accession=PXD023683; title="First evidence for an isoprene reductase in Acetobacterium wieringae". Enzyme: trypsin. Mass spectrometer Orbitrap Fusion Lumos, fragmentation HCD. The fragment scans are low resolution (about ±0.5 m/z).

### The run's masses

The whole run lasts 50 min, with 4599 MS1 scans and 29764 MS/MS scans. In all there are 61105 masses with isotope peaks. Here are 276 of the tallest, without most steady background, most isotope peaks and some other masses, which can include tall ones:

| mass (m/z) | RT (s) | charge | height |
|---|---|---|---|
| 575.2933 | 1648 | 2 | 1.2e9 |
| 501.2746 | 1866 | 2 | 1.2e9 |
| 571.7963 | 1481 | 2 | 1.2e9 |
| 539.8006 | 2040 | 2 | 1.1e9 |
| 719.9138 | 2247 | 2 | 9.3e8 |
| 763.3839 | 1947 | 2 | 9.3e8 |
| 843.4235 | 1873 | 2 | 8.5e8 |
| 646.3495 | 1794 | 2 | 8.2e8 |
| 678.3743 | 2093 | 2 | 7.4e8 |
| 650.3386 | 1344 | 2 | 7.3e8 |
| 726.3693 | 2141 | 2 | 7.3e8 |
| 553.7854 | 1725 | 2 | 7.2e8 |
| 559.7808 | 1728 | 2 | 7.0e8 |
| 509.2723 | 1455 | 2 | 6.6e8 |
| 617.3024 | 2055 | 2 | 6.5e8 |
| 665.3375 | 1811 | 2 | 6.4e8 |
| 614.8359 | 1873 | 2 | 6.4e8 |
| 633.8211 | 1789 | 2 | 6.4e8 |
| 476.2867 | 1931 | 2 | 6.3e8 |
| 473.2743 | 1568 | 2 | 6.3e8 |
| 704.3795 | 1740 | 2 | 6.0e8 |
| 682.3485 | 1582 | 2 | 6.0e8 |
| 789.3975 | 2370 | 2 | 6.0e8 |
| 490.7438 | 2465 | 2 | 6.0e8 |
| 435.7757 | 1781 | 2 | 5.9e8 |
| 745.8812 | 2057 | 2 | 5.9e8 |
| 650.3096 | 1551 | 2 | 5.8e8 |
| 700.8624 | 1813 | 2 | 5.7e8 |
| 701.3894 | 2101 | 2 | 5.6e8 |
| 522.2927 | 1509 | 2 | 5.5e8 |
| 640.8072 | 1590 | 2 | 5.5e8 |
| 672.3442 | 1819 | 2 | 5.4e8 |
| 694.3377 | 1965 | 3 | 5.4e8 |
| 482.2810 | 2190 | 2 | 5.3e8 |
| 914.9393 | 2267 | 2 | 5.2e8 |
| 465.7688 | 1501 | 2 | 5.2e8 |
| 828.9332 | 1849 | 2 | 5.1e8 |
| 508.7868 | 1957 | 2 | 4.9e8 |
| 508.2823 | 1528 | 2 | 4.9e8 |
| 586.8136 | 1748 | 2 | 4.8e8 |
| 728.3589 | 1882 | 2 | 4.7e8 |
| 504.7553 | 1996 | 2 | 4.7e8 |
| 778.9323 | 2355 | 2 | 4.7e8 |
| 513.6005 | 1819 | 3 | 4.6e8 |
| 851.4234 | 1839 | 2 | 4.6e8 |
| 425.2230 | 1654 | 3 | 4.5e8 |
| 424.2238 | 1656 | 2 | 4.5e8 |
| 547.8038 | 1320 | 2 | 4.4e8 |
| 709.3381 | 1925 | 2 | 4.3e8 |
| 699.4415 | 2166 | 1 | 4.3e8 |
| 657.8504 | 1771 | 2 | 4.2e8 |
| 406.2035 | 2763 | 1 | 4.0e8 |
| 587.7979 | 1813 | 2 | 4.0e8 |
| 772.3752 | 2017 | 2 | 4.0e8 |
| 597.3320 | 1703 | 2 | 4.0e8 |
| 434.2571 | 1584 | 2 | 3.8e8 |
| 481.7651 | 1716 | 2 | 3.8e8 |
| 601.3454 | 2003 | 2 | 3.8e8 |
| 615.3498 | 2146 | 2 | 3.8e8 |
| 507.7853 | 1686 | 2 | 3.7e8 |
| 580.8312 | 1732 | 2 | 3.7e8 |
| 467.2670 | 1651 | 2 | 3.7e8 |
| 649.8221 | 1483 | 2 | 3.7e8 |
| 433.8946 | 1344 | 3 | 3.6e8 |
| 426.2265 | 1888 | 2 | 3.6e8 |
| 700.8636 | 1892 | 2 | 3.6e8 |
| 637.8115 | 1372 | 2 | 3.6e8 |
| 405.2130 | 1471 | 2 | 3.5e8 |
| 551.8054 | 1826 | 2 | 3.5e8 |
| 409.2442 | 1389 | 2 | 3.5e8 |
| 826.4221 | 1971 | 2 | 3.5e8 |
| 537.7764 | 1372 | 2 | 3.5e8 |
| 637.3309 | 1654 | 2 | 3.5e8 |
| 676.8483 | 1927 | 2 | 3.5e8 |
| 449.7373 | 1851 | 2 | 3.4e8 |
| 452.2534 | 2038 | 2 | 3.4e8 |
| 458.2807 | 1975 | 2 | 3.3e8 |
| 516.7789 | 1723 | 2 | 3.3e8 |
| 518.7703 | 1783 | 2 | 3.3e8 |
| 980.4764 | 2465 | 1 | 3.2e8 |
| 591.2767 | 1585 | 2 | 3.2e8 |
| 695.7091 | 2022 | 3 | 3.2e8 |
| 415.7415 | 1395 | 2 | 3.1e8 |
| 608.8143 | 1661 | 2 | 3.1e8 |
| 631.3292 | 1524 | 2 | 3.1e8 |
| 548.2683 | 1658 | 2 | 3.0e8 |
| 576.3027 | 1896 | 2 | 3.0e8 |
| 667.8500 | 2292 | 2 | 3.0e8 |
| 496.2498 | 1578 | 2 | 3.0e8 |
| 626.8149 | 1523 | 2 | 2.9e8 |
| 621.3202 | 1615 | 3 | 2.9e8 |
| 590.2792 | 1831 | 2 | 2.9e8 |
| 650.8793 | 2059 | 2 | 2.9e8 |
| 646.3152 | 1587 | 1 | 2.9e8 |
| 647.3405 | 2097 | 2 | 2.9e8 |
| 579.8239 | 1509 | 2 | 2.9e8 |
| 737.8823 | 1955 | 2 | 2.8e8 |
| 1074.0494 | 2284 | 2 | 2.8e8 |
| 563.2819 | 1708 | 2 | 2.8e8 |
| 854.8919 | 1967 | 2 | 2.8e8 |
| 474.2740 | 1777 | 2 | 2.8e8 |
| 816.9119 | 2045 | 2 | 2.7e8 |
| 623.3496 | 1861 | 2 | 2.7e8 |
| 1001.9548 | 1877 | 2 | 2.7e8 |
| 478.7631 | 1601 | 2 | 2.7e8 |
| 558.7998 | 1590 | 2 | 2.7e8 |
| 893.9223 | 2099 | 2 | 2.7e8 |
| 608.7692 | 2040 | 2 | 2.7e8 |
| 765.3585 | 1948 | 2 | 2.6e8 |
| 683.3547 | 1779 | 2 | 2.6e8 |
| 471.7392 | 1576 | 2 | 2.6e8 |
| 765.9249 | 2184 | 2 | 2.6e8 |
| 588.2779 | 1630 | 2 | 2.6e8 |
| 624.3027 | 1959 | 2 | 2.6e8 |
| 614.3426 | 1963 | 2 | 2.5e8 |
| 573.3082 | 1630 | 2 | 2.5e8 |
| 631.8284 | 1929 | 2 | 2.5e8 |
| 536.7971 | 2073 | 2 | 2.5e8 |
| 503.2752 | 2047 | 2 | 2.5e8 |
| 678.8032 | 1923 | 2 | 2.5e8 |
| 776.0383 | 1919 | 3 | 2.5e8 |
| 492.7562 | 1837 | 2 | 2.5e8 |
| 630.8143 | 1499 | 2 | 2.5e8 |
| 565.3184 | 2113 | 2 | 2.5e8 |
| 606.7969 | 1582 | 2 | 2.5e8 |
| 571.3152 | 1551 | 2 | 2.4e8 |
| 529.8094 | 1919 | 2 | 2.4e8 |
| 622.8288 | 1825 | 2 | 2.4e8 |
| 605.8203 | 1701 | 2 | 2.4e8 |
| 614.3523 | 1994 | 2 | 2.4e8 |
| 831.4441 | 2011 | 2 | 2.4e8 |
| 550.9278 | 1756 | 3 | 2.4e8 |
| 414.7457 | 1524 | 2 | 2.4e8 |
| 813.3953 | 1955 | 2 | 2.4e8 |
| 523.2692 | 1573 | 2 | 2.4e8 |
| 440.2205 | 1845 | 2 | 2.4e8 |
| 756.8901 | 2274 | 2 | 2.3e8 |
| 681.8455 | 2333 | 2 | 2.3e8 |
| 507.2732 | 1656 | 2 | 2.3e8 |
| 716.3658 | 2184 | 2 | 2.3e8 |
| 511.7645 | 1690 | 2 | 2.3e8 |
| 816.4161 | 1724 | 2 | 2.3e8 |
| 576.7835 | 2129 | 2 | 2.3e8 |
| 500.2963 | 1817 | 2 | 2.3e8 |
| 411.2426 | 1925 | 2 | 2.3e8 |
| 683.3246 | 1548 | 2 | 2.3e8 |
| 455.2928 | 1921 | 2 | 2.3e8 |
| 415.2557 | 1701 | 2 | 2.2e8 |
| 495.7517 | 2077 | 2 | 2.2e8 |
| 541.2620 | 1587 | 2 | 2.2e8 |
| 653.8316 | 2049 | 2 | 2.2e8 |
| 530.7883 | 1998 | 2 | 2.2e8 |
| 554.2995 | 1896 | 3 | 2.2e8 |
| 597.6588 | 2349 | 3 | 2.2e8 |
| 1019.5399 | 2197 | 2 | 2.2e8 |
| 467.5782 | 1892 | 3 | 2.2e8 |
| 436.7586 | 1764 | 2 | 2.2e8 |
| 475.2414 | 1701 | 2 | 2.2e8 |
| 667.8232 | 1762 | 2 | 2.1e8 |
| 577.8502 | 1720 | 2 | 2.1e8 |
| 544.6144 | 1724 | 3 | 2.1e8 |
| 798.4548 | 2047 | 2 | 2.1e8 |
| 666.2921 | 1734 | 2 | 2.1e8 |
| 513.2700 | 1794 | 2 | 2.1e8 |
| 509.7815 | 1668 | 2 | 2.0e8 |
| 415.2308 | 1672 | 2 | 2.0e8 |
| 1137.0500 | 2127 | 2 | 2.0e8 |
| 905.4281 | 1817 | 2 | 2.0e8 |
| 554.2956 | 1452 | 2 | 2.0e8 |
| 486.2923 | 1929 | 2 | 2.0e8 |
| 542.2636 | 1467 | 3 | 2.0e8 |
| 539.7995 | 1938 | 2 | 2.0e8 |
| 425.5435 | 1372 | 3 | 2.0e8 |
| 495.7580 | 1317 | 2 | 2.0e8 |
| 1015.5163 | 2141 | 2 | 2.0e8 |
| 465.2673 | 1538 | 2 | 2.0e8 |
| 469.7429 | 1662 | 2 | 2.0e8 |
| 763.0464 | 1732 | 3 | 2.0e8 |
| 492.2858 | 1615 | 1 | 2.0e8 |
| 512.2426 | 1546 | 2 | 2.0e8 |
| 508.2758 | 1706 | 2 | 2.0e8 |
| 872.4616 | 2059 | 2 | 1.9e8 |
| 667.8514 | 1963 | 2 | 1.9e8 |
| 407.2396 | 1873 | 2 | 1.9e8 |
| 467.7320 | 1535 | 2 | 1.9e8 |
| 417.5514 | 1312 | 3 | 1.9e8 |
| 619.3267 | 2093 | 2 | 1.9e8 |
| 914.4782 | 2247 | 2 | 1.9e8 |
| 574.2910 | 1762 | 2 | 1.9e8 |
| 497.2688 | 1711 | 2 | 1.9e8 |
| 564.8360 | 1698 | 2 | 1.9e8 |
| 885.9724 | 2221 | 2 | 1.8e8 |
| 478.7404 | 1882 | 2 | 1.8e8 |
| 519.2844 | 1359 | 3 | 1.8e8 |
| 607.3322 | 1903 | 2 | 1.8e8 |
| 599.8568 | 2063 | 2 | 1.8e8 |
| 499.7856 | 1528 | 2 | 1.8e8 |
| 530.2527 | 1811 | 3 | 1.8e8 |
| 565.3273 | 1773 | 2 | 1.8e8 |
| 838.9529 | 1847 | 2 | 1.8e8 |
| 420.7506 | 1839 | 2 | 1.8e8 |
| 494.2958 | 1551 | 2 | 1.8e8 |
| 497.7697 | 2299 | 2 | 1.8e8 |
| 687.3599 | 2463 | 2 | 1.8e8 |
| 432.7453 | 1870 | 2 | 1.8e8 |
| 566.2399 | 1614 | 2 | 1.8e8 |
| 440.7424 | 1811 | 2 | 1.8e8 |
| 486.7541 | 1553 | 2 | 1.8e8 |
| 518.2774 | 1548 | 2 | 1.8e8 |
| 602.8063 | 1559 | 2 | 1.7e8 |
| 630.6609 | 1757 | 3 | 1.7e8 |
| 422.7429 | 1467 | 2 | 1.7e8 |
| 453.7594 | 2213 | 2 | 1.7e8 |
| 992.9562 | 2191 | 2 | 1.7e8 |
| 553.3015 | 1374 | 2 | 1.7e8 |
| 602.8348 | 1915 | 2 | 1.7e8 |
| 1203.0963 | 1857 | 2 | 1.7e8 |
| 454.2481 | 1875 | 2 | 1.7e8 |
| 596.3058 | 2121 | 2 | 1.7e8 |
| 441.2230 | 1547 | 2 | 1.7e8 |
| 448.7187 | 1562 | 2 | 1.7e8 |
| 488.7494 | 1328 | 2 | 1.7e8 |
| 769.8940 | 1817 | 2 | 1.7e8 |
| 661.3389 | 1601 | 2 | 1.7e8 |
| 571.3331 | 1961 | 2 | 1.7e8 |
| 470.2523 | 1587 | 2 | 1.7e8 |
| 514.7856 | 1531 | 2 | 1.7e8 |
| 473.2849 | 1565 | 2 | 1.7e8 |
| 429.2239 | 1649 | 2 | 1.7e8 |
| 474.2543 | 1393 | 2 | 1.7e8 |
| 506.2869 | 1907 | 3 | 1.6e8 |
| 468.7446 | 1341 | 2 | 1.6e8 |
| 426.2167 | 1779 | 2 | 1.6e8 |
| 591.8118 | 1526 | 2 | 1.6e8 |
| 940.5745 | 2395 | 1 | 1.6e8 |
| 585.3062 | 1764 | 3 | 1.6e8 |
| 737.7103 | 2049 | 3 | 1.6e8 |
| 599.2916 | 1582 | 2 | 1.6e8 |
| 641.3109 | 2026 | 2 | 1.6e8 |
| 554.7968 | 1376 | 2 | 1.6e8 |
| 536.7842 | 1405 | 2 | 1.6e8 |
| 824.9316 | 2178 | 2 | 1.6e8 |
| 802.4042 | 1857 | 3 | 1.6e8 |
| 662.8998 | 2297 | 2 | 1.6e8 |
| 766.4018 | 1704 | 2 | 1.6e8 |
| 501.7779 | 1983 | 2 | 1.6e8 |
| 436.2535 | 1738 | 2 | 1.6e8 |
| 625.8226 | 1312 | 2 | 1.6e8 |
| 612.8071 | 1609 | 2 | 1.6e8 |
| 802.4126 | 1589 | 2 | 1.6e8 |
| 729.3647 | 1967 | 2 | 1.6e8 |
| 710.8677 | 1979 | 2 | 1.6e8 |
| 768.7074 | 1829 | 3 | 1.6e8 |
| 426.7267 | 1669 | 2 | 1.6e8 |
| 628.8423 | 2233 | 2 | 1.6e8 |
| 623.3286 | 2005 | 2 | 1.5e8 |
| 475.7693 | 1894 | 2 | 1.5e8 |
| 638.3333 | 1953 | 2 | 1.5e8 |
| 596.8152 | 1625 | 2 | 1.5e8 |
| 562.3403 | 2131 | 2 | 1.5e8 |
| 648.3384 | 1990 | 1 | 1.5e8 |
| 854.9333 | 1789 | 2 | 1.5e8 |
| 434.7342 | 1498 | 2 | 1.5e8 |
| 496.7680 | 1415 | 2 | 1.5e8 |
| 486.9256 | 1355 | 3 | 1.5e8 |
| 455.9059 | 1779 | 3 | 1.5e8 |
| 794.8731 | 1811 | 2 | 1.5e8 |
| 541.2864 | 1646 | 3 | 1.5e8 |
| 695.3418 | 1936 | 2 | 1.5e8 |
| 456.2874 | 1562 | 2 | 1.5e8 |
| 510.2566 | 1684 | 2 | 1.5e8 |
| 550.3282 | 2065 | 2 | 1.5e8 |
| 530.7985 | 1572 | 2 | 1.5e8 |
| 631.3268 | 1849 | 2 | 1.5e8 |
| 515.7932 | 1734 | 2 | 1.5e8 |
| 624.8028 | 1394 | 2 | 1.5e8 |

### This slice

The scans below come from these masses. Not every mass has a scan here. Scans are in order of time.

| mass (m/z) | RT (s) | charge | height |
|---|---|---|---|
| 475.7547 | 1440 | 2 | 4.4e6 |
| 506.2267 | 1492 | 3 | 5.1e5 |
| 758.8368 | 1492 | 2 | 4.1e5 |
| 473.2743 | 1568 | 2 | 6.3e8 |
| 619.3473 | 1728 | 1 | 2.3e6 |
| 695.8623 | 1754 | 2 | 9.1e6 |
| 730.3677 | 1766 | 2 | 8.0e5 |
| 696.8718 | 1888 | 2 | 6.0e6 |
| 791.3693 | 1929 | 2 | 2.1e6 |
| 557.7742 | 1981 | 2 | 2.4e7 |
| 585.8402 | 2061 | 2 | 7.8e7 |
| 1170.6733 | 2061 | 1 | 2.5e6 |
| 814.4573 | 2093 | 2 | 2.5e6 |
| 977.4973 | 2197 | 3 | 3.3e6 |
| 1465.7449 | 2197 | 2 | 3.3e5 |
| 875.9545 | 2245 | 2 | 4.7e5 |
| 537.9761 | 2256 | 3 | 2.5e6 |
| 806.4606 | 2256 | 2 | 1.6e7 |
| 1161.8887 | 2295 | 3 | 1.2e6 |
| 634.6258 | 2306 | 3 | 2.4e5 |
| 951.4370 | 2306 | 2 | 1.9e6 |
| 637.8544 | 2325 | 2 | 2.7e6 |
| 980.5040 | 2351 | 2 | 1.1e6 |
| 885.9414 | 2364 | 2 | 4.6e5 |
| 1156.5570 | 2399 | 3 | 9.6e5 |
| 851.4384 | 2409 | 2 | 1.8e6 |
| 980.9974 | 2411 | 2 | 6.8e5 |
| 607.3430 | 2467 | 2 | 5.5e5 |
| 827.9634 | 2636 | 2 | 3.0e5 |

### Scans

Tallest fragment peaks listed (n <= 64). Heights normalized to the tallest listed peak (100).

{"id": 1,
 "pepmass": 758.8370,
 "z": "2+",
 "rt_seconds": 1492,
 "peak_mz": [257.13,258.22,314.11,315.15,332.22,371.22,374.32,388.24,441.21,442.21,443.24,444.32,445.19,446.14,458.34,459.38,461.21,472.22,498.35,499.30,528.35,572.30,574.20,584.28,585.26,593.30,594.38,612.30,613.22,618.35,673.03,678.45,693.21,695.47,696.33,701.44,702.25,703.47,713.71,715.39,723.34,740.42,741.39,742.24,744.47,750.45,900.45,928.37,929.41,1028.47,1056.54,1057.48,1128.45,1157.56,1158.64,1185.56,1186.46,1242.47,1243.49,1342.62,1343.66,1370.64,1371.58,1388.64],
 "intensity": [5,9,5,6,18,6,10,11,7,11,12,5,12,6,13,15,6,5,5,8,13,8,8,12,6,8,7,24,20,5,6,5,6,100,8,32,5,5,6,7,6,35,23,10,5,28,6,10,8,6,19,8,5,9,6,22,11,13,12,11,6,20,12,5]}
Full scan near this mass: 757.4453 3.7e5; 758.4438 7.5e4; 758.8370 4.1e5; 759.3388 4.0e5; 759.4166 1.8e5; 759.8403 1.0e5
Peptide candidates:
1. DGSSDRYFQEGQK: 95%
Fragment assignments: y2-H2O at 257.13 | y2-NH3 at 258.22 | y3-NH3 at 315.15 | y3 at 332.22 | y4-H2O at 443.24 | b5-NH3 at 445.19 | y4 at 461.21 | y8++ at 528.35 | y5-NH3 at 572.30 | b10++ at 593.30 | b6 at 618.35 | y11++ at 673.03 | y12++ at 701.44 | a8 at 900.45 | b8 at 928.37 | a9 at 1028.47 | b9 at 1056.54 | b9 isotope at 1057.48 | a10 at 1157.56 | b10 at 1185.56 | b10 isotope at 1186.46 | b11 at 1242.47 | b11 isotope at 1243.49 | a12 at 1342.62 | b12 at 1370.64 | b12 isotope at 1371.58

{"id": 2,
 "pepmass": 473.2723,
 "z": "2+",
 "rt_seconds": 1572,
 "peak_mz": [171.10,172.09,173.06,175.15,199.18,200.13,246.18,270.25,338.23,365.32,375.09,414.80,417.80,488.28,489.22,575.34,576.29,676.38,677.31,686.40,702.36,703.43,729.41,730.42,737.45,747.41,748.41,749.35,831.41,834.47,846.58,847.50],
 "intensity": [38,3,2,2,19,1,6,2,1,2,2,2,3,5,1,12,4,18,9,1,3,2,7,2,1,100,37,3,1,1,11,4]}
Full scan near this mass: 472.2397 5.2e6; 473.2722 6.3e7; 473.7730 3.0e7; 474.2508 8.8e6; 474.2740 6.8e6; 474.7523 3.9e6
Peptide candidates:
1. VVATSLEAR: 99%
Fragment assignments: a2 at 171.10 | y1 at 175.15 | b2 at 199.18 | y2 at 246.18 | b3 at 270.25 | y7-H2O++ at 365.32 | y8-H2O++ at 414.80 | y4 at 488.28 | y4 isotope at 489.22 | y5 at 575.34 | y5 isotope at 576.29 | y6 at 676.38 | y6 isotope at 677.31 | y7-H2O at 729.41 | y7 at 747.41 | y7 isotope at 748.41 | y8 at 846.58 | y8 isotope at 847.50

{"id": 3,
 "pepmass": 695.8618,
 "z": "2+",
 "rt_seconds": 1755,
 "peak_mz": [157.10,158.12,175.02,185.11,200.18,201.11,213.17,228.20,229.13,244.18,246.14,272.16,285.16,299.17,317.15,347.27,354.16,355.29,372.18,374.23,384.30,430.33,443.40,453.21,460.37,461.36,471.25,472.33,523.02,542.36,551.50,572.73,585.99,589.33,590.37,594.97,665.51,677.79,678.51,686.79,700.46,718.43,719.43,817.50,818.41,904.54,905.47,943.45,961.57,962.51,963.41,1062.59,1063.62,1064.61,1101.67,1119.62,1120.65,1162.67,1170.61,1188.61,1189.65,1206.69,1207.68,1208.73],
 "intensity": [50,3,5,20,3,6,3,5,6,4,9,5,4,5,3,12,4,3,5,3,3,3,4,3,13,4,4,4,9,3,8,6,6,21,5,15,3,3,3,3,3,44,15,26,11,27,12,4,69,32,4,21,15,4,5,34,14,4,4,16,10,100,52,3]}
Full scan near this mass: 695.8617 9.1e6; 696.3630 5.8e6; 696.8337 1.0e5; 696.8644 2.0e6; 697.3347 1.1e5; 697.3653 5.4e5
Peptide candidates:
1. AISGTGSVEEITAR: 99%
Fragment assignments: a2 at 157.10 | b2 at 185.11 | y2-H2O at 228.20 | y2-NH3 at 229.13 | a3 at 244.18 | y2 at 246.14 | b3 at 272.16 | y3 at 347.27 | b5 at 430.33 | y4-NH3 at 443.40 | y4 at 460.37 | y4 isotope at 461.36 | y10-H2O++ at 523.02 | y5 at 589.33 | y5 isotope at 590.37 | y12-H2O++ at 594.97 | y6-H2O at 700.46 | y6 at 718.43 | y6 isotope at 719.43 | y7 at 817.50 | y7 isotope at 818.41 | y8 at 904.54 | y8 isotope at 905.47 | y9-H2O at 943.45 | y9 at 961.57 | y9 isotope at 962.51 | y10 at 1062.59 | y10 isotope at 1063.62 | y11-H2O at 1101.67 | y11 at 1119.62 | y11 isotope at 1120.65 | y12-H2O at 1188.61 | y12 at 1206.69 | y12 isotope at 1207.68

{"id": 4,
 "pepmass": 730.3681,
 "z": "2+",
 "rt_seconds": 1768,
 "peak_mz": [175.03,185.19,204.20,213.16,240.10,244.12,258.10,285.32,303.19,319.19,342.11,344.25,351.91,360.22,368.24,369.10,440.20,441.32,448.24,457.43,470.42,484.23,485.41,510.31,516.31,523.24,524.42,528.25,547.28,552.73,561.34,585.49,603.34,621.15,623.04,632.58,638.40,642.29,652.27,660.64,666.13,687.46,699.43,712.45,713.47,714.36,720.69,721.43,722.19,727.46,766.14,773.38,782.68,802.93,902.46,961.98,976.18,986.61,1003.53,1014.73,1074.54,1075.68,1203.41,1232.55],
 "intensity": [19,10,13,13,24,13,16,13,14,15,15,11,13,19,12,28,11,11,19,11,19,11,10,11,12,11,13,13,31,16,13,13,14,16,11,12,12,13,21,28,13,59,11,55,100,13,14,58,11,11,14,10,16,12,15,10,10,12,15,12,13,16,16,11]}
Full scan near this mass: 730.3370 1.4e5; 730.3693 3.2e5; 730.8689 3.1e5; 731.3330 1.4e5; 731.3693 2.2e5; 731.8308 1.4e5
Peptide candidates:
1. QQEATEIIVEDGK: 99%
Fragment assignments: y2 at 204.20 | b2-NH3 at 240.10 | y3 at 319.19 | b3-H2O at 368.24 | b3-NH3 at 369.10 | b4-NH3 at 440.20 | y4 at 448.24 | y5 at 547.28 | b6 at 687.46 | prec-H2O++ at 721.43 | y7 at 773.38 | y8 at 902.46 | y9 at 1003.53 | y10 at 1074.54

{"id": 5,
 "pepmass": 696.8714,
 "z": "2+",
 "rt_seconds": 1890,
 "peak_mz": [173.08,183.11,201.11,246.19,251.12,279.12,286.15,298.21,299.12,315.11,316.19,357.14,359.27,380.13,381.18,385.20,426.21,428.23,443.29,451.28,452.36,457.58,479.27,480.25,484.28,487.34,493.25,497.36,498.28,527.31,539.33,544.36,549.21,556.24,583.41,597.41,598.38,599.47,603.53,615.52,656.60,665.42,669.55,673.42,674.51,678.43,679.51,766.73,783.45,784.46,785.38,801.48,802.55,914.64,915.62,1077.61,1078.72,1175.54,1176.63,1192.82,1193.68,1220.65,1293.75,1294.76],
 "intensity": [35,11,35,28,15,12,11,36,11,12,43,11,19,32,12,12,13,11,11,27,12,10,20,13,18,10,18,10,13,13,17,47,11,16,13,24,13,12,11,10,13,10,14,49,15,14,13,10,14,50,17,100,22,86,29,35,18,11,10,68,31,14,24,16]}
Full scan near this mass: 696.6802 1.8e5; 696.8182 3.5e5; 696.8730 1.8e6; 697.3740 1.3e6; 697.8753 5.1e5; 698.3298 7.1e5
Peptide candidates:
1. VTDYLQEGQIVK: 99%
Fragment assignments: a2 at 173.08 | b2-H2O at 183.11 | b2 at 201.11 | y2 at 246.19 | b3-H2O at 298.21 | b3 at 316.19 | y3 at 359.27 | a4 at 451.28 | b4 at 479.27 | y4 at 487.34 | y5-NH3 at 527.31 | y9++ at 539.33 | y5 at 544.36 | y6 at 673.42 | y6 isotope at 674.51 | y7-H2O at 783.45 | y7-NH3 at 784.46 | y7-NH3 isotope at 785.38 | y7 at 801.48 | y7 isotope at 802.55 | y8 at 914.64 | y8 isotope at 915.62 | y9 at 1077.61 | y9 isotope at 1078.72 | y10 at 1192.82 | y10 isotope at 1193.68 | y11 at 1293.75 | y11 isotope at 1294.76

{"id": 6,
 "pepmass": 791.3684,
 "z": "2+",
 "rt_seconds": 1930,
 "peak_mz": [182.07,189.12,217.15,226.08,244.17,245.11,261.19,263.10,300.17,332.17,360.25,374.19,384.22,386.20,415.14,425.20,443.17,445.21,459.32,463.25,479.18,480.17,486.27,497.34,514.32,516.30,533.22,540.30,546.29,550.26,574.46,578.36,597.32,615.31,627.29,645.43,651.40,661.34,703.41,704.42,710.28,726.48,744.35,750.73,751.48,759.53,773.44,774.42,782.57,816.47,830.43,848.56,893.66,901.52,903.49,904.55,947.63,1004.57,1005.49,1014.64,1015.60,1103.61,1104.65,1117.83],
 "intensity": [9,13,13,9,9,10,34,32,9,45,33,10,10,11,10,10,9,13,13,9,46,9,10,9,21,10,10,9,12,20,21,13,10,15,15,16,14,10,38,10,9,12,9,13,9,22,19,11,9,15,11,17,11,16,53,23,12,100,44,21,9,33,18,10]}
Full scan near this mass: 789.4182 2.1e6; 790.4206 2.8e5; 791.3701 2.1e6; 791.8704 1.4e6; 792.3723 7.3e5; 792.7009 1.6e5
Peptide candidates:
1. SEDM(+15.99)VTSIEDVVNK: 99%
Fragment assignments: a2 at 189.12 | b2 at 217.15 | y2-NH3 at 244.17 | y2 at 261.19 | b3 at 332.17 | y3 at 360.25 | y4 at 459.32 | b4 at 479.18 | b4 isotope at 480.17 | a5 at 550.26 | y5 at 574.46 | b5 at 578.36 | b6-H2O at 661.34 | y6 at 703.41 | y6 isotope at 704.42 | prec-H2O++ at 782.57 | y7 at 816.47 | y8 at 903.49 | y8 isotope at 904.55 | y9 at 1004.57 | y9 isotope at 1005.49 | y10 at 1103.61 | y10 isotope at 1104.65

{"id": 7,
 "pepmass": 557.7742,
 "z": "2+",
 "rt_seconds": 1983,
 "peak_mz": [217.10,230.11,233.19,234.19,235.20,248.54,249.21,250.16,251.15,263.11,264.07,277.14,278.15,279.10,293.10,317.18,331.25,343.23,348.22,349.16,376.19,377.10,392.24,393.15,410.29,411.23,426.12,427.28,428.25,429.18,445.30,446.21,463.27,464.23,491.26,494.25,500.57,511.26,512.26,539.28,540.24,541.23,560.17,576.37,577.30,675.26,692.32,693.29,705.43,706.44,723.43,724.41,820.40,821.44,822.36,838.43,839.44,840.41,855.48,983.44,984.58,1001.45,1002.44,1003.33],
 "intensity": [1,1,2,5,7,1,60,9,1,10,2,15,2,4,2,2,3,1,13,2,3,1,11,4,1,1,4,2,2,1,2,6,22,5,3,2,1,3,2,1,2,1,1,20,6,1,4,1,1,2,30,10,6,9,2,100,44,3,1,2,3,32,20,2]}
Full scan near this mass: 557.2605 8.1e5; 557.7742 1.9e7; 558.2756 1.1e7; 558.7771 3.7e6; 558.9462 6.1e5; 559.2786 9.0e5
Peptide candidates:
1. LYDFIDNSK: 99%
Fragment assignments: y2 at 234.19 | a2 at 249.21 | b2 at 277.14 | y3-NH3 at 331.25 | y3 at 348.22 | b3 at 392.24 | b3 isotope at 393.15 | y4-H2O at 445.30 | y4-NH3 at 446.21 | y4 at 463.27 | y4 isotope at 464.23 | a4 at 511.26 | y5 at 576.37 | y5 isotope at 577.30 | y6 at 723.43 | y6 isotope at 724.41 | y7-H2O at 820.40 | y7-NH3 at 821.44 | y7-NH3 isotope at 822.36 | y7 at 838.43 | y7 isotope at 839.44 | y8-H2O at 983.44 | y8 at 1001.45 | y8 isotope at 1002.44

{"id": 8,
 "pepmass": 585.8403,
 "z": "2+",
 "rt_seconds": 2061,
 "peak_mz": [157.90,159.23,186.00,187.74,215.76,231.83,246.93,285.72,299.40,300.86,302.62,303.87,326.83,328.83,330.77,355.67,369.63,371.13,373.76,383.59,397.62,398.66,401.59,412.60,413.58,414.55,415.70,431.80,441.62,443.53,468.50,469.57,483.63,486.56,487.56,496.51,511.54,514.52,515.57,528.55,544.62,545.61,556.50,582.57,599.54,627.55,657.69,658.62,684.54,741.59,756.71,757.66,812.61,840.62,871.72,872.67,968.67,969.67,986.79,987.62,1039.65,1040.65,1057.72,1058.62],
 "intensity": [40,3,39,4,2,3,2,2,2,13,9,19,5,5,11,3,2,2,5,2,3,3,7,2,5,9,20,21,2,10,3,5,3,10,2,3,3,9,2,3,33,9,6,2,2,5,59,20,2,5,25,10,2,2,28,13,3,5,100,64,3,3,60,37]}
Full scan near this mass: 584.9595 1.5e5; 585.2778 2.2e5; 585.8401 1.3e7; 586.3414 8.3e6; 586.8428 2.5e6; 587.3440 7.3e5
Peptide candidates:
1. LADDVLLQGVK: 98%
Fragment assignments: y4-H2O at 413.58 | y4-NH3 at 414.55 | b5-H2O at 496.51 | b5 at 514.52 | b5 isotope at 515.57 | y5 at 544.62 | y5 isotope at 545.61 | a6 at 599.54 | b6 at 627.55 | y6 at 657.69 | y6 isotope at 658.62 | y7 at 756.71 | y7 isotope at 757.66 | y8 at 871.72 | y8 isotope at 872.67 | y9-H2O at 968.67 | y9-NH3 at 969.67 | y9 at 986.79 | y9 isotope at 987.62 | y10-H2O at 1039.65 | y10 at 1057.72 | y10 isotope at 1058.62

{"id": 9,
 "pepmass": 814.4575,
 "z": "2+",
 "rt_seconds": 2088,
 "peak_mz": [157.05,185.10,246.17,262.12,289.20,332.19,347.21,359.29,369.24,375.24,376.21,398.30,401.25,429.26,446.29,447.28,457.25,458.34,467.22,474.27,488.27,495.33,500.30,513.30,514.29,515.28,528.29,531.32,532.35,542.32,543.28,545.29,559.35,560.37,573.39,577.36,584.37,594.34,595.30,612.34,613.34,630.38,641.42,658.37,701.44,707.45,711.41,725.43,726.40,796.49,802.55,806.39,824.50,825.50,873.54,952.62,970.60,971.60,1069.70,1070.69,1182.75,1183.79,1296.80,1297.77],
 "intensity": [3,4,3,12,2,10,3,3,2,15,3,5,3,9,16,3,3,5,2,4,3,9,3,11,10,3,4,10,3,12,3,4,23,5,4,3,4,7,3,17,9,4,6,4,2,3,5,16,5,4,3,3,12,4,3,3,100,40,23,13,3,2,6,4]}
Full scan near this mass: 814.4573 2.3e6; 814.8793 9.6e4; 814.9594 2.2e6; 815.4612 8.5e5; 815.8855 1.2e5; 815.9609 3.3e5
Peptide candidates:
1. AIM(+15.99)NLVPATQDVIVK: 99%
Fragment assignments: b2 at 185.10 | y2 at 246.17 | b3 at 332.19 | y3 at 359.29 | b4-NH3 at 429.26 | b4 at 446.29 | b4 isotope at 447.28 | y4 at 458.34 | a5 at 531.32 | b5-NH3 at 542.32 | b5-NH3 isotope at 543.28 | b5 at 559.35 | b5 isotope at 560.37 | y5 at 573.39 | a6 at 630.38 | b6-NH3 at 641.42 | b6 at 658.37 | y6 at 701.44 | y7 at 802.55 | y8 at 873.54 | y9-H2O at 952.62 | y9 at 970.60 | y9 isotope at 971.60 | y10 at 1069.70 | y10 isotope at 1070.69 | y11 at 1182.75 | y11 isotope at 1183.79 | y12 at 1296.80 | y12 isotope at 1297.77

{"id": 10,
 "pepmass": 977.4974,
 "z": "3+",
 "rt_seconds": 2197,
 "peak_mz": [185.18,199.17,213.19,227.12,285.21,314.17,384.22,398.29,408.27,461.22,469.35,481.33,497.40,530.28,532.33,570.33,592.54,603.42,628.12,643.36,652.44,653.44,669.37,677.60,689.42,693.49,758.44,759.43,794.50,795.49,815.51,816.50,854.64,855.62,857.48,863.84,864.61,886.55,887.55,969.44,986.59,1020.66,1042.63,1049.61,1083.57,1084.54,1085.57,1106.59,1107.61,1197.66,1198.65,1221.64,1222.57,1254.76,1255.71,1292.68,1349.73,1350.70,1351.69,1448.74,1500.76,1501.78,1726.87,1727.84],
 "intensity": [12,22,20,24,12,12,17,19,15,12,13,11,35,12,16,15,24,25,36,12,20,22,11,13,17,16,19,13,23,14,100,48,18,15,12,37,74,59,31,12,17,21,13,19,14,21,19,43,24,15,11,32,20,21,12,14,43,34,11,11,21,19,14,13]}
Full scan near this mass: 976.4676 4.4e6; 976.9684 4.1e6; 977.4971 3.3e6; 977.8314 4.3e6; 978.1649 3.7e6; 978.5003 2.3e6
Peptide candidates:
1. VIVGGAPVTPEYAVEVGADGYAPDAGSAAVK: 99%
Fragment assignments: a2 or b4++ at 185.18 | b2 at 213.19 | y9++ or b5-H2O at 408.27 | a6 at 469.35 | b6 at 497.40 | y6 at 532.33 | b12++ at 592.54 | y7 at 603.42 | b13++ at 628.12 | b14++ at 677.60 | b8 at 693.49 | b9 at 794.50 | b9 isotope at 795.49 | y9 at 815.51 | y9 isotope at 816.50 | y10 at 886.55 | y10 isotope at 887.55 | b11 or y21++ at 1020.66 | y11 at 1049.61 | y12 at 1106.59 | y12 isotope at 1107.61 | y13 at 1221.64 | y13 isotope at 1222.57 | b13 at 1254.76 | b13 isotope at 1255.71 | y14 at 1292.68 | y15 at 1349.73 | y15 isotope at 1350.70 | y16 at 1448.74

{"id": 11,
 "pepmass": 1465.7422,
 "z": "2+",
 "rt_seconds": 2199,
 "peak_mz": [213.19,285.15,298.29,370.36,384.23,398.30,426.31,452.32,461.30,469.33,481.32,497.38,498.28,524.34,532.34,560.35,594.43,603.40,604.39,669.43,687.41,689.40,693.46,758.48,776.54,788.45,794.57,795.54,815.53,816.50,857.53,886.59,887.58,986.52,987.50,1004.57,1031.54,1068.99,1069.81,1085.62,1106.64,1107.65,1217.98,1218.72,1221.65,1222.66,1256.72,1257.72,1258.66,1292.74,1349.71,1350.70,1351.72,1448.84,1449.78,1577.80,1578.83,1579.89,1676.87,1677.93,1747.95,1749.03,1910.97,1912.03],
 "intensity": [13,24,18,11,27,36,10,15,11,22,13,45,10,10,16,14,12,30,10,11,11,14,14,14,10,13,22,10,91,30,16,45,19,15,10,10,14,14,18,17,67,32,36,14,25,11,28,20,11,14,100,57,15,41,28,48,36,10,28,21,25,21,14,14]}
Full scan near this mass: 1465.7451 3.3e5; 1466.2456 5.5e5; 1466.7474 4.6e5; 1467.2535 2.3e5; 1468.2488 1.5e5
Same neutral mass as scan 10, at another charge and at about the same time. Recurring here: that scan's y7, y9, y10, y12, y13, y14, y15 and y16.
Peptide candidates:
1. VIVGGAPVTPEYAVEVGADGYAPDAGSAAVK: 99%
Fragment assignments: b2 at 213.19 | y4-H2O at 370.36 | a5 at 398.30 | b5 at 426.31 | a6 at 469.33 | b6 at 497.38 | b6 isotope at 498.28 | y6 at 532.34 | b7 at 594.43 | y7 at 603.40 | y7 isotope at 604.39 | b8 at 693.46 | b9-H2O at 776.54 | b9 at 794.57 | b9 isotope at 795.54 | y9 at 815.53 | y9 isotope at 816.50 | y10 at 886.59 | y10 isotope at 887.58 | y11-H2O at 1031.54 | y22++ at 1068.99 | y12 at 1106.64 | y12 isotope at 1107.65 | y25++ at 1217.98 | y13 at 1221.65 | y13 isotope at 1222.66 | y14 at 1292.74 | y15 at 1349.71 | y15 isotope at 1350.70 | y16 at 1448.84 | y16 isotope at 1449.78 | y17 at 1577.80 | y17 isotope at 1578.83 | y18 at 1676.87 | y18 isotope at 1677.93 | y19 at 1747.95 | y19 isotope at 1749.03 | y20 at 1910.97 | y20 isotope at 1912.03

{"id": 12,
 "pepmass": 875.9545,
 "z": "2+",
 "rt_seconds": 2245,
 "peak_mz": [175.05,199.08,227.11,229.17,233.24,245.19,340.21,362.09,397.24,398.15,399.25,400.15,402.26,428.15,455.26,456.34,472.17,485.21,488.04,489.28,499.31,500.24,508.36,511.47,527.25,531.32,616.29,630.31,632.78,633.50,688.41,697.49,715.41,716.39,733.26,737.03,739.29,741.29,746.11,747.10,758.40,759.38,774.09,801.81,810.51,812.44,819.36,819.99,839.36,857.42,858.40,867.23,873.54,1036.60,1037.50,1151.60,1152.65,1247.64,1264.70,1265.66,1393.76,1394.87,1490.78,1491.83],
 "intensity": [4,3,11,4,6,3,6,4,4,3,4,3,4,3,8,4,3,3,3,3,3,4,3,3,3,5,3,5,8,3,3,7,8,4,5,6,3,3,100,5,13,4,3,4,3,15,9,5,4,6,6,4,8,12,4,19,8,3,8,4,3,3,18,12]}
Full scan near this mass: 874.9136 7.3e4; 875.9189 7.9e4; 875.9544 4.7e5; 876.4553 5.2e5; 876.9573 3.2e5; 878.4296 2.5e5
Peptide candidates:
1. IFPEIDYDKVEQVR: 99%
Fragment assignments: y1 at 175.05 | a2 at 233.24 | b3-H2O at 340.21 | y3 at 402.26 | y4 at 531.32 | y5 at 630.31 | b6 at 715.41 | b6 isotope at 716.39 | y12++ at 746.11 | y6 at 758.40 | y6 isotope at 759.38 | y13++ at 819.36 | y7 at 873.54 | y8 at 1036.60 | y8 isotope at 1037.50 | y9 at 1151.60 | y9 isotope at 1152.65 | y10-NH3 at 1247.64 | y10 at 1264.70 | y10 isotope at 1265.66 | y11 at 1393.76 | y12 at 1490.78 | y12 isotope at 1491.83

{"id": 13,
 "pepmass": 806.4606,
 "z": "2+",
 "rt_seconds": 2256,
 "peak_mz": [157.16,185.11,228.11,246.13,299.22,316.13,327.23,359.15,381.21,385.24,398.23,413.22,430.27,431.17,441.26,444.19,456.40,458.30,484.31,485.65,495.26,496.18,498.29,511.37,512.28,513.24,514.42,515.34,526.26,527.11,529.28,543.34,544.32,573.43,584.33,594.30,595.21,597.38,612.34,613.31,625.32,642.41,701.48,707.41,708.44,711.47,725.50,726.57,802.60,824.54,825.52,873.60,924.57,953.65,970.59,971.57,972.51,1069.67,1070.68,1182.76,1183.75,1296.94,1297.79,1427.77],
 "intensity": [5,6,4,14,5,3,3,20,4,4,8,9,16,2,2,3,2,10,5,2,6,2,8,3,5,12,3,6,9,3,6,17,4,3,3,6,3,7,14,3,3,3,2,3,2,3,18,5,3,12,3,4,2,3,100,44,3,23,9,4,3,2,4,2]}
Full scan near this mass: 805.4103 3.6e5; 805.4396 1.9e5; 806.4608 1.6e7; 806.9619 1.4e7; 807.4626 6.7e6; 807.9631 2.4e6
Compared with scan 9, the neutral mass is about 15.99 Da lighter. Shared peaks include scan 9's y4, y5, y6, y7, y8, y9, y10 and y11. Shifted by that mass: that scan's b3 to 316.13, b4 to 430.27, b5 to 543.34, b6 to 642.41.
Peptide candidates:
1. AIMNLVPATQDVIVK: 99%
Fragment assignments: a2 at 157.16 | b2 at 185.11 | y2-H2O at 228.11 | y2 at 246.13 | b3 at 316.13 | y3 at 359.15 | b4-NH3 at 413.22 | b4 at 430.27 | b4 isotope at 431.17 | y4-NH3 at 441.26 | y4 at 458.30 | a5 at 515.34 | b5-NH3 at 526.26 | b5-NH3 isotope at 527.11 | b5 at 543.34 | b5 isotope at 544.32 | y5 at 573.43 | b6-NH3 at 625.32 | b6 at 642.41 | y6 at 701.48 | a7 at 711.47 | y7 at 802.60 | y8 at 873.60 | y9 at 970.59 | y9 isotope at 971.57 | y10 at 1069.67 | y10 isotope at 1070.68 | y11 at 1182.76 | y11 isotope at 1183.75 | y13 at 1427.77

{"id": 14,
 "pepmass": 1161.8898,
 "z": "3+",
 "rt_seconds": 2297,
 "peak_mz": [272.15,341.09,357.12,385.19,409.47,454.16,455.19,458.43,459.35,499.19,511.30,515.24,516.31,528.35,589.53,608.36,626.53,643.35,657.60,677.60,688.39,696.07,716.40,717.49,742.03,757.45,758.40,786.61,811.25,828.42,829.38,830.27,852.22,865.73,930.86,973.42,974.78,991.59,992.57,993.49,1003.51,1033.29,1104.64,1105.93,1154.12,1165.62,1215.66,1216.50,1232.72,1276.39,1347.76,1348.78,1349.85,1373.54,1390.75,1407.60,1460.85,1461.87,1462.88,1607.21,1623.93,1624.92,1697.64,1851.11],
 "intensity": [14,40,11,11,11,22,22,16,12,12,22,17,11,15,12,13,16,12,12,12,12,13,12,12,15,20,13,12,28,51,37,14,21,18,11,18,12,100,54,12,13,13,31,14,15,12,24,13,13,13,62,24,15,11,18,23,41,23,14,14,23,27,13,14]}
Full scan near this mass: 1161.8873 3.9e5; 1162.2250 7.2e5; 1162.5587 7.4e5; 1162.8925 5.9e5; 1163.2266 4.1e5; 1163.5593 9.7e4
Peptide candidates:
1. SALANAENNFNM(+15.99)NPENLYIDQIYANQGPTLK: 99%
Fragment assignments: b3 at 272.15 | y4 at 458.43 | b6-NH3 at 511.30 | y5 at 515.24 | b6 at 528.35 | y6 at 643.35 | y7 at 757.45 | y8 at 828.42 | b17++ at 930.86 | y9 at 991.59 | y9 isotope at 992.57 | b18-H2O++ at 1003.51 | y10 at 1104.64 | y11-NH3 at 1215.66 | y11-NH3 isotope at 1216.50 | y11 at 1232.72 | y12 at 1347.76 | y12 isotope at 1348.78 | b13 at 1407.60 | y13 at 1460.85 | y13 isotope at 1461.87 | y28++ at 1607.21 | y14 at 1623.93 | y14 isotope at 1624.92 | y16 at 1851.11

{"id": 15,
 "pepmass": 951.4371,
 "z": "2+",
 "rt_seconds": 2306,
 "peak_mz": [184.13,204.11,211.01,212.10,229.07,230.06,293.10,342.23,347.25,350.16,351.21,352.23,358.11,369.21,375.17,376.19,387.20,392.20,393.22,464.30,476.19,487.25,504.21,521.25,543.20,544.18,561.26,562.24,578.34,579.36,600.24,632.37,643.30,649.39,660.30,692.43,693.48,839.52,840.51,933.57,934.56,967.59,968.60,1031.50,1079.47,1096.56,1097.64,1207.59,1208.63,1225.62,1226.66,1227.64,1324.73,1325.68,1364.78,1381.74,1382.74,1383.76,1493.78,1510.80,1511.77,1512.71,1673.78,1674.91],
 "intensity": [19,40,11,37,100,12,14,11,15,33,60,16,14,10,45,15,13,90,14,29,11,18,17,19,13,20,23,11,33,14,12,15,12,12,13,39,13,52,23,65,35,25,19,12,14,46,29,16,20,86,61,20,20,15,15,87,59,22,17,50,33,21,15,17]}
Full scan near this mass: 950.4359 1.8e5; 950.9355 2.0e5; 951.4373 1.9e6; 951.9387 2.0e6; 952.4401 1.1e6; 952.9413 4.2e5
Peptide candidates:
1. NNYEGVEEQFNNLFGK: 99%
Fragment assignments: y2 at 204.11 | b2-H2O at 211.01 | b2-NH3 at 212.10 | b2 at 229.07 | y3 at 351.21 | y3 isotope at 352.23 | b3-NH3 at 375.17 | b3-NH3 isotope at 376.19 | b3 at 392.20 | b3 isotope at 393.22 | y4 at 464.30 | b4-NH3 at 504.21 | b4 at 521.25 | b5-NH3 at 561.26 | b5-NH3 isotope at 562.24 | y5 at 578.34 | y5 isotope at 579.36 | a6 at 649.39 | b6-NH3 at 660.30 | y6 at 692.43 | y6 isotope at 693.48 | y7 at 839.52 | y7 isotope at 840.51 | y8 at 967.59 | y8 isotope at 968.60 | y9-NH3 at 1079.47 | y9 at 1096.56 | y9 isotope at 1097.64 | y10-H2O at 1207.59 | y10-NH3 at 1208.63 | y10 at 1225.62 | y10 isotope at 1226.66 | y11 at 1324.73 | y11 isotope at 1325.68 | y12-NH3 at 1364.78 | y12 at 1381.74 | y12 isotope at 1382.74 | y13-NH3 at 1493.78 | y13 at 1510.80 | y13 isotope at 1511.77 | y14 at 1673.78 | y14 isotope at 1674.91

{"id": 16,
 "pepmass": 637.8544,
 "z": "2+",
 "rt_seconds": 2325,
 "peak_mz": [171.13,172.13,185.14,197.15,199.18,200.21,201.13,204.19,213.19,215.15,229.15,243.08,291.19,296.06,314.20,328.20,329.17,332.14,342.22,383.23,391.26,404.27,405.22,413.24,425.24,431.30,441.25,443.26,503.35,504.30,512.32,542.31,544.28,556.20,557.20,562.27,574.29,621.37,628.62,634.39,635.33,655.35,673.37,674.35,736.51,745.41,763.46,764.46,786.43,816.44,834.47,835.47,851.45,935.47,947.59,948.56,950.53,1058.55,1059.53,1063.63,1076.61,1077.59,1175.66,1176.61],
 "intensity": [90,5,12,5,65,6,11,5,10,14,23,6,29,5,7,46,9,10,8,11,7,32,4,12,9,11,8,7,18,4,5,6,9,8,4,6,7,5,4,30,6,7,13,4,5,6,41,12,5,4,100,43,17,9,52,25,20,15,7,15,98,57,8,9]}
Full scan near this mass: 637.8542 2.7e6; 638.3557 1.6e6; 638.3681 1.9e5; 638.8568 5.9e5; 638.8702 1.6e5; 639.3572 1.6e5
Peptide candidates:
1. VVEIAEMVLSGK: 99%
Fragment assignments: a2 at 171.13 | b2 at 199.18 | y2 at 204.19 | y3 at 291.19 | b3 at 328.20 | y4 at 404.27 | y4 isotope at 405.22 | a4 at 413.24 | b4 at 441.25 | y5 at 503.35 | y5 isotope at 504.30 | b5 at 512.32 | y6 at 634.39 | y6 isotope at 635.33 | y7-H2O at 745.41 | y7 at 763.46 | y7 isotope at 764.46 | y8-H2O at 816.44 | y8 at 834.47 | y8 isotope at 835.47 | y9 at 947.59 | y9 isotope at 948.56 | y10-H2O at 1058.55 | y10 at 1076.61 | y10 isotope at 1077.59 | y11 at 1175.66

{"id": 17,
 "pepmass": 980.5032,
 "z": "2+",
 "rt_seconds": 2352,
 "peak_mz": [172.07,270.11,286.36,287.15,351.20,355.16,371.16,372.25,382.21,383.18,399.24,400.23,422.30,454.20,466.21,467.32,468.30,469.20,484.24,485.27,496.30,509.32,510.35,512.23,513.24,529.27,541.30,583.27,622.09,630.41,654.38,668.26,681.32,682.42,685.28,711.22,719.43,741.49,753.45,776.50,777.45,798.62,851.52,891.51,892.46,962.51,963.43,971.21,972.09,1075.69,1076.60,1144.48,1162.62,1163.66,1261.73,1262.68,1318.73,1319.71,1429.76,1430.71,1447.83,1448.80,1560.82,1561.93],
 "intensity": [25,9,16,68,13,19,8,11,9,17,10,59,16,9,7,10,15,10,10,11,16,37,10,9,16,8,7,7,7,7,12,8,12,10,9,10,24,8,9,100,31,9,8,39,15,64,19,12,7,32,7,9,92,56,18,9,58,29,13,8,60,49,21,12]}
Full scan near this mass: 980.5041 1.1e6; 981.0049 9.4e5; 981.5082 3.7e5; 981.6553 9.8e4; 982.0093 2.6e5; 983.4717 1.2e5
Peptide candidates:
1. NGDLIEGVSLADGPISAGFK: 99%
Fragment assignments: b2 at 172.07 | b3-NH3 at 270.11 | b3 at 287.15 | y3 at 351.20 | a4 at 372.25 | b4-H2O at 382.21 | b4-NH3 at 383.18 | b4 at 400.23 | y4 at 422.30 | a5 at 485.27 | b5-NH3 at 496.30 | y5 at 509.32 | y5 isotope at 510.35 | b5 at 513.24 | y11-H2O++ at 529.27 | b7-H2O at 681.32 | y7 at 719.43 | y8 at 776.50 | y8 isotope at 777.45 | b8 at 798.62 | y9 at 891.51 | y9 isotope at 892.46 | y10 at 962.51 | y10 isotope at 963.43 | y11 at 1075.69 | y11 isotope at 1076.60 | y12 at 1162.62 | y12 isotope at 1163.66 | y13 at 1261.73 | y13 isotope at 1262.68 | y14 at 1318.73 | y14 isotope at 1319.71 | y15-H2O at 1429.76 | y15 at 1447.83 | y15 isotope at 1448.80 | y16 at 1560.82 | y16 isotope at 1561.93

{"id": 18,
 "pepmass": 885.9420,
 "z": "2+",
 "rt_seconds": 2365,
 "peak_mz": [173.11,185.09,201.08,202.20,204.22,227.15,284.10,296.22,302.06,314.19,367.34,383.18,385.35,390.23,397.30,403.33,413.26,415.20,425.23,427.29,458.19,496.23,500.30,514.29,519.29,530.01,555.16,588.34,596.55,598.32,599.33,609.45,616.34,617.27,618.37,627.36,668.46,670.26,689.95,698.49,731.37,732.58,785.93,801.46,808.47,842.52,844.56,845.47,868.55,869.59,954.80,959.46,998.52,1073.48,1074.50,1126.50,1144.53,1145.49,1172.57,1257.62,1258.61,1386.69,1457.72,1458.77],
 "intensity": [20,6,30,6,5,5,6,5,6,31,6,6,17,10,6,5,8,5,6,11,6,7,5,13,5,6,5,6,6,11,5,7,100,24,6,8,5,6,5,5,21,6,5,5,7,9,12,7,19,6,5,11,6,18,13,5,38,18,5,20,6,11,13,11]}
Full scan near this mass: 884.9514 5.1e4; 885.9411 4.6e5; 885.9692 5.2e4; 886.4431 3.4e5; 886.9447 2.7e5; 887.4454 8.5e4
Peptide candidates:
1. TVLAEIANDLDPEGEGK: 99%
Fragment assignments: a2 at 173.11 | b2 at 201.08 | y2 at 204.22 | b3-H2O at 296.22 | b3 at 314.19 | b4-H2O at 367.34 | b4 at 385.35 | y4 at 390.23 | b5-H2O at 496.23 | b5 at 514.29 | y5 at 519.29 | y6-H2O at 598.32 | b6-H2O at 609.45 | y6 at 616.34 | y6 isotope at 617.27 | b6 at 627.36 | b7 at 698.49 | y7 at 731.37 | y15++ at 785.93 | y8 at 844.56 | y8 isotope at 845.47 | y9 at 959.46 | y10 at 1073.48 | y10 isotope at 1074.50 | y11-H2O at 1126.50 | y11 at 1144.53 | y11 isotope at 1145.49 | y12 at 1257.62 | y12 isotope at 1258.61 | y13 at 1386.69 | y14 at 1457.72 | y14 isotope at 1458.77

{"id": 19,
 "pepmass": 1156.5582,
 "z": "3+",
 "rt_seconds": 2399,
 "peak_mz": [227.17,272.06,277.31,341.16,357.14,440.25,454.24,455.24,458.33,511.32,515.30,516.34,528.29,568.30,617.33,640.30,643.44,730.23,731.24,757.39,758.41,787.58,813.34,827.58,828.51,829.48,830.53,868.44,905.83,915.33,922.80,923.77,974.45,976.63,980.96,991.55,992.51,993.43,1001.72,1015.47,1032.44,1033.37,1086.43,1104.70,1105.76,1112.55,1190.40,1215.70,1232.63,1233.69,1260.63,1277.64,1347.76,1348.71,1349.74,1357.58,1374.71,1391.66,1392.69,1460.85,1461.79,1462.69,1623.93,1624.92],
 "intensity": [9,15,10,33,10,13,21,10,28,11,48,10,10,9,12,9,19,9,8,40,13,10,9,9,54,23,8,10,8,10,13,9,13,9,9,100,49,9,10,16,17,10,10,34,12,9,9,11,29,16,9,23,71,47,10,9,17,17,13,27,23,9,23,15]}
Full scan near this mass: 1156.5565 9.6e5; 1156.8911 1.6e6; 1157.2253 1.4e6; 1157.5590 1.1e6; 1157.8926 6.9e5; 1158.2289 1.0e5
Compared with scan 14, the neutral mass is about 15.99 Da lighter. The peaks in common include scan 14's y7, y8, y9, y10, y11, y12, y13 and y14. Moved by the same mass: that scan's b13 to 1391.66.
Peptide candidates:
1. SALANAENNFNMNPENLYIDQIYANQGPTLK: 99%
Fragment assignments: b3 at 272.06 | b5-NH3 or y4-H2O at 440.25 | y4 at 458.33 | b6-NH3 at 511.32 | y5 at 515.30 | y5 isotope at 516.34 | b6 at 528.29 | b7-NH3 at 640.30 | y6 at 643.44 | y7 at 757.39 | y7 isotope at 758.41 | y8 at 828.51 | y8 isotope at 829.48 | b9-NH3 at 868.44 | y9 at 991.55 | y9 isotope at 992.51 | b10-NH3 at 1015.47 | b10 at 1032.44 | b10 isotope at 1033.37 | y10 at 1104.70 | y10 isotope at 1105.76 | y11-NH3 at 1215.70 | y11 at 1232.63 | y11 isotope at 1233.69 | b12-NH3 at 1260.63 | b12 at 1277.64 | y12 at 1347.76 | y12 isotope at 1348.71 | b13-NH3 at 1374.71 | b13 at 1391.66 | b13 isotope at 1392.69 | y13 at 1460.85 | y13 isotope at 1461.79 | y14 at 1623.93 | y14 isotope at 1624.92

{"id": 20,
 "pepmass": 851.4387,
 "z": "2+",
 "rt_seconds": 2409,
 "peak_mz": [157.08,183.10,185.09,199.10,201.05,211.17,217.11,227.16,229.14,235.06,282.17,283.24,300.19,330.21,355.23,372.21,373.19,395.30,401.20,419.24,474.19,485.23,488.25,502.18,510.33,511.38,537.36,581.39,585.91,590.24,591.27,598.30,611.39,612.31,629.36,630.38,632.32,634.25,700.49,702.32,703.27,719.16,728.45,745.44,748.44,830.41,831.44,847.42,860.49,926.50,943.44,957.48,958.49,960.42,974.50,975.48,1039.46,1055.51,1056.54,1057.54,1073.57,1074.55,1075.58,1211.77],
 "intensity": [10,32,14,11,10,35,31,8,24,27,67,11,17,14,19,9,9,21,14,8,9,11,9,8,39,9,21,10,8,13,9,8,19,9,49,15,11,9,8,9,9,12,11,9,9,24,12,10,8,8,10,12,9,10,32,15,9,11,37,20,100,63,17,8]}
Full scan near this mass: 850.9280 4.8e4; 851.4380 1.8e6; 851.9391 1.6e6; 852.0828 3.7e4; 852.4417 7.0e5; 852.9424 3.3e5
Peptide candidates:
1. ILQENFDNVPIALDT: 50%
2. LLQENFDNVPIALDT: 50%
Fragment assignments (top candidate): a2 at 199.10 | y2-H2O at 217.11 | b2 at 227.16 | y2 at 235.06 | y3-H2O at 330.21 | b3 at 355.23 | y4-H2O at 401.20 | y4 at 419.24 | b5-NH3 at 581.39 | b5 at 598.30 | y6-H2O at 611.39 | y6-H2O isotope at 612.31 | y6 at 629.36 | y6 isotope at 630.38 | y7 at 728.45 | b6 at 745.44 | b7 at 860.49 | y9 at 957.48 | y9 isotope at 958.49 | b8 at 974.50 | b8 isotope at 975.48 | b9-H2O at 1055.51 | b9-NH3 at 1056.54 | b9-NH3 isotope at 1057.54 | b9 at 1073.57 | b9 isotope at 1074.55

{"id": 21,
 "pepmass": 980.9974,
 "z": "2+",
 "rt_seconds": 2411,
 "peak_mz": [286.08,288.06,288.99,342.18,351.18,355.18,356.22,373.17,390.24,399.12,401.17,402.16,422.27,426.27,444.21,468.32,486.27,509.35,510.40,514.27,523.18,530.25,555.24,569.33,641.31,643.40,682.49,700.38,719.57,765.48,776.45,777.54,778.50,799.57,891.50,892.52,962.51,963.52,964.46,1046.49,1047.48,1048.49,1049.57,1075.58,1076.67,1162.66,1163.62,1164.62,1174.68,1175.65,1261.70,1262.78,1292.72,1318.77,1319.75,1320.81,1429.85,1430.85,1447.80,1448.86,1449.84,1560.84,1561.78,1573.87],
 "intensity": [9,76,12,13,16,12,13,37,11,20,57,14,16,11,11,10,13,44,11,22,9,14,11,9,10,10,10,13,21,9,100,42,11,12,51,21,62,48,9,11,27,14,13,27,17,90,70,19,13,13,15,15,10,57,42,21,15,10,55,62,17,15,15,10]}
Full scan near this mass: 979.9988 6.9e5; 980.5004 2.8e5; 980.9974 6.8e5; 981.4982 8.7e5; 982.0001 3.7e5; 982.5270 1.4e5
Relative to scan 17, the neutral mass is about 0.99 Da heavier. The peaks in common include scan 17's y9, y10, y11, y12, y13, y14, y15 and y16.
Peptide candidates:
1. N(+0.98)GDLIEGVSLADGPISAGFK: 90%
Fragment assignments: b3 at 288.06 | y3 at 351.18 | a4 at 373.17 | b4 at 401.17 | b4 isotope at 402.16 | y4 at 422.27 | a5 at 486.27 | y5 at 509.35 | y5 isotope at 510.40 | b5 at 514.27 | b6 at 643.40 | b7 at 700.38 | y7 at 719.57 | y8 at 776.45 | y8 isotope at 777.54 | y9 at 891.50 | y9 isotope at 892.52 | y10 at 962.51 | y10 isotope at 963.52 | y11 at 1075.58 | y11 isotope at 1076.67 | y12 at 1162.66 | y12 isotope at 1163.62 | y13 at 1261.70 | y14 at 1318.77 | y14 isotope at 1319.75 | y15 at 1447.80 | y16 at 1560.84 | y16 isotope at 1561.78

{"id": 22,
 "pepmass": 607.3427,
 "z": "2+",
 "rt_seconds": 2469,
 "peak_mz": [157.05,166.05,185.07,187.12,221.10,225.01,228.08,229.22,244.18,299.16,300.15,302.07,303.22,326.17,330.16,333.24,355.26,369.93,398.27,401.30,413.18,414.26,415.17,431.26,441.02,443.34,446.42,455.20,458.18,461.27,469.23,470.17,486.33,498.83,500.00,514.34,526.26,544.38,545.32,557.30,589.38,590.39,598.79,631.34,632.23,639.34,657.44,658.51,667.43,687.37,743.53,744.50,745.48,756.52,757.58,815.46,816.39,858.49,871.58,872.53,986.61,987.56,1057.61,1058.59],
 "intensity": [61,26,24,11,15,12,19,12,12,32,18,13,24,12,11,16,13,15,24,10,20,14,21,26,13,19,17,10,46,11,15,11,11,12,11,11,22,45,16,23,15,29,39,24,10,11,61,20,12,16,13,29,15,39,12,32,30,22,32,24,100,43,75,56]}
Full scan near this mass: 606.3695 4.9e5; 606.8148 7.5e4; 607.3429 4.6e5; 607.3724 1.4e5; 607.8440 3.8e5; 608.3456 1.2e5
Relative to scan 8, this peptide measures about 43.00 Da heavier. Recurring here: scan 8's y5, y6, y7, y8, y9 and y10. Moved by the same mass: scan 8's b5 to 557.30.
Peptide candidates:
1. (+43.01)-LADDVLLQGVK: 85%
Fragment assignments: b1 at 157.05 | b2 at 228.08 | y3 at 303.22 | y4-H2O at 413.18 | y4 at 431.26 | b4 at 458.18 | y5 at 544.38 | y5 isotope at 545.32 | b5 at 557.30 | prec-H2O++ at 598.79 | y6 at 657.44 | y6 isotope at 658.51 | y7 at 756.52 | y7 isotope at 757.58 | y8 at 871.58 | y9 at 986.61 | y9 isotope at 987.56 | y10 at 1057.61 | y10 isotope at 1058.59

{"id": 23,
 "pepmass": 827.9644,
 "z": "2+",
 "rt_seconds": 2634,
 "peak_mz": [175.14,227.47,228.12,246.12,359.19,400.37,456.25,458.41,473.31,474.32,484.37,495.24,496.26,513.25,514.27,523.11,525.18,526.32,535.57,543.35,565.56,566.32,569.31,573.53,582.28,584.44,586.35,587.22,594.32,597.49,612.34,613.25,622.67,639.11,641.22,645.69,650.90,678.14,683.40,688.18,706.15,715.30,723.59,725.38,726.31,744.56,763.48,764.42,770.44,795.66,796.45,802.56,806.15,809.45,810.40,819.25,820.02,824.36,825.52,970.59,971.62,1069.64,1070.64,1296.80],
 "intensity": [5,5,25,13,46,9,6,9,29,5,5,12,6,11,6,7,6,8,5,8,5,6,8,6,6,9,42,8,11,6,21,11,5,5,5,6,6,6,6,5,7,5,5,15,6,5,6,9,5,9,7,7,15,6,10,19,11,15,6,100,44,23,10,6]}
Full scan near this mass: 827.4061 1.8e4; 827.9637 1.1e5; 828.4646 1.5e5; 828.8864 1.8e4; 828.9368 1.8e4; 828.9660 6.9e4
Against scan 13, this peptide measures about 43.01 Da heavier. The peaks in common include that scan's y2, y4, y7, y9 and y10. Moved by the same mass: scan 13's b2 to 228.12, b4 to 473.31, b5 to 586.35.
Peptide candidates:
1. (+43.01)-AIMNLVPATQDVIVK: 85%
Fragment assignments: b2 at 228.12 | y2 at 246.12 | b3 or y3 at 359.19 | b4-NH3 at 456.25 | y4 at 458.41 | b4 at 473.31 | b4 isotope at 474.32 | y10-H2O++ at 526.32 | y10++ at 535.57 | b5-NH3 at 569.31 | b5 at 586.35 | b5 isotope at 587.22 | y6-H2O at 683.40 | b7-H2O at 764.42 | y7 at 802.56 | prec-H2O++ at 819.25 | y9 at 970.59 | y9 isotope at 971.62 | y10 at 1069.64 | y10 isotope at 1070.64

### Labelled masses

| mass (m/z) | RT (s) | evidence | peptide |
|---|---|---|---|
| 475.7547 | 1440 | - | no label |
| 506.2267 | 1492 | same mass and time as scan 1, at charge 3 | DGSSDRYFQEGQK |
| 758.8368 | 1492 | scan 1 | DGSSDRYFQEGQK |
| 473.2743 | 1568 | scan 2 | VVATSLEAR |
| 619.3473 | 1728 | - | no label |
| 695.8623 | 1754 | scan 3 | AISGTGSVEEITAR |
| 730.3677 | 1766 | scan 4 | QQEATEIIVEDGK |
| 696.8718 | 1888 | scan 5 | VTDYLQEGQIVK |
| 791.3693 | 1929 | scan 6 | SEDM(+15.99)VTSIEDVVNK |
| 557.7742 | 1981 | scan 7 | LYDFIDNSK |
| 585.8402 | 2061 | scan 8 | LADDVLLQGVK |
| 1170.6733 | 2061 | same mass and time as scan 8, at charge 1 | LADDVLLQGVK |
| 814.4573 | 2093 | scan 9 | AIM(+15.99)NLVPATQDVIVK |
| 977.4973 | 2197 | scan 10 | VIVGGAPVTPEYAVEVGADGYAPDAGSAAVK |
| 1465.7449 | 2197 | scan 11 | VIVGGAPVTPEYAVEVGADGYAPDAGSAAVK |
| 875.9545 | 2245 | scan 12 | IFPEIDYDKVEQVR |
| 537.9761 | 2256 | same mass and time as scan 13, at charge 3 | AIMNLVPATQDVIVK |
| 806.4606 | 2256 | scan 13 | AIMNLVPATQDVIVK |
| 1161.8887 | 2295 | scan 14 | SALANAENNFNM(+15.99)NPENLYIDQIYANQGPTLK |
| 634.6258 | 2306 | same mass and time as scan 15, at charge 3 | NNYEGVEEQFNNLFGK |
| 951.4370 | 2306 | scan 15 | NNYEGVEEQFNNLFGK |
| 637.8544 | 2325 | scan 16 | VVEIAEMVLSGK |
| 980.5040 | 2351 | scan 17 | NGDLIEGVSLADGPISAGFK |
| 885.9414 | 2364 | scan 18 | TVLAEIANDLDPEGEGK |
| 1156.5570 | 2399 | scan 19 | SALANAENNFNMNPENLYIDQIYANQGPTLK |
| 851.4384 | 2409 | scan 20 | ILQENFDNVPIALDT (I or L uncertain) |
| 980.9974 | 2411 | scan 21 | N(+0.98)GDLIEGVSLADGPISAGFK |
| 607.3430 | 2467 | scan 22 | (+43.01)-LADDVLLQGVK |
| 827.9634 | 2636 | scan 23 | (+43.01)-AIMNLVPATQDVIVK |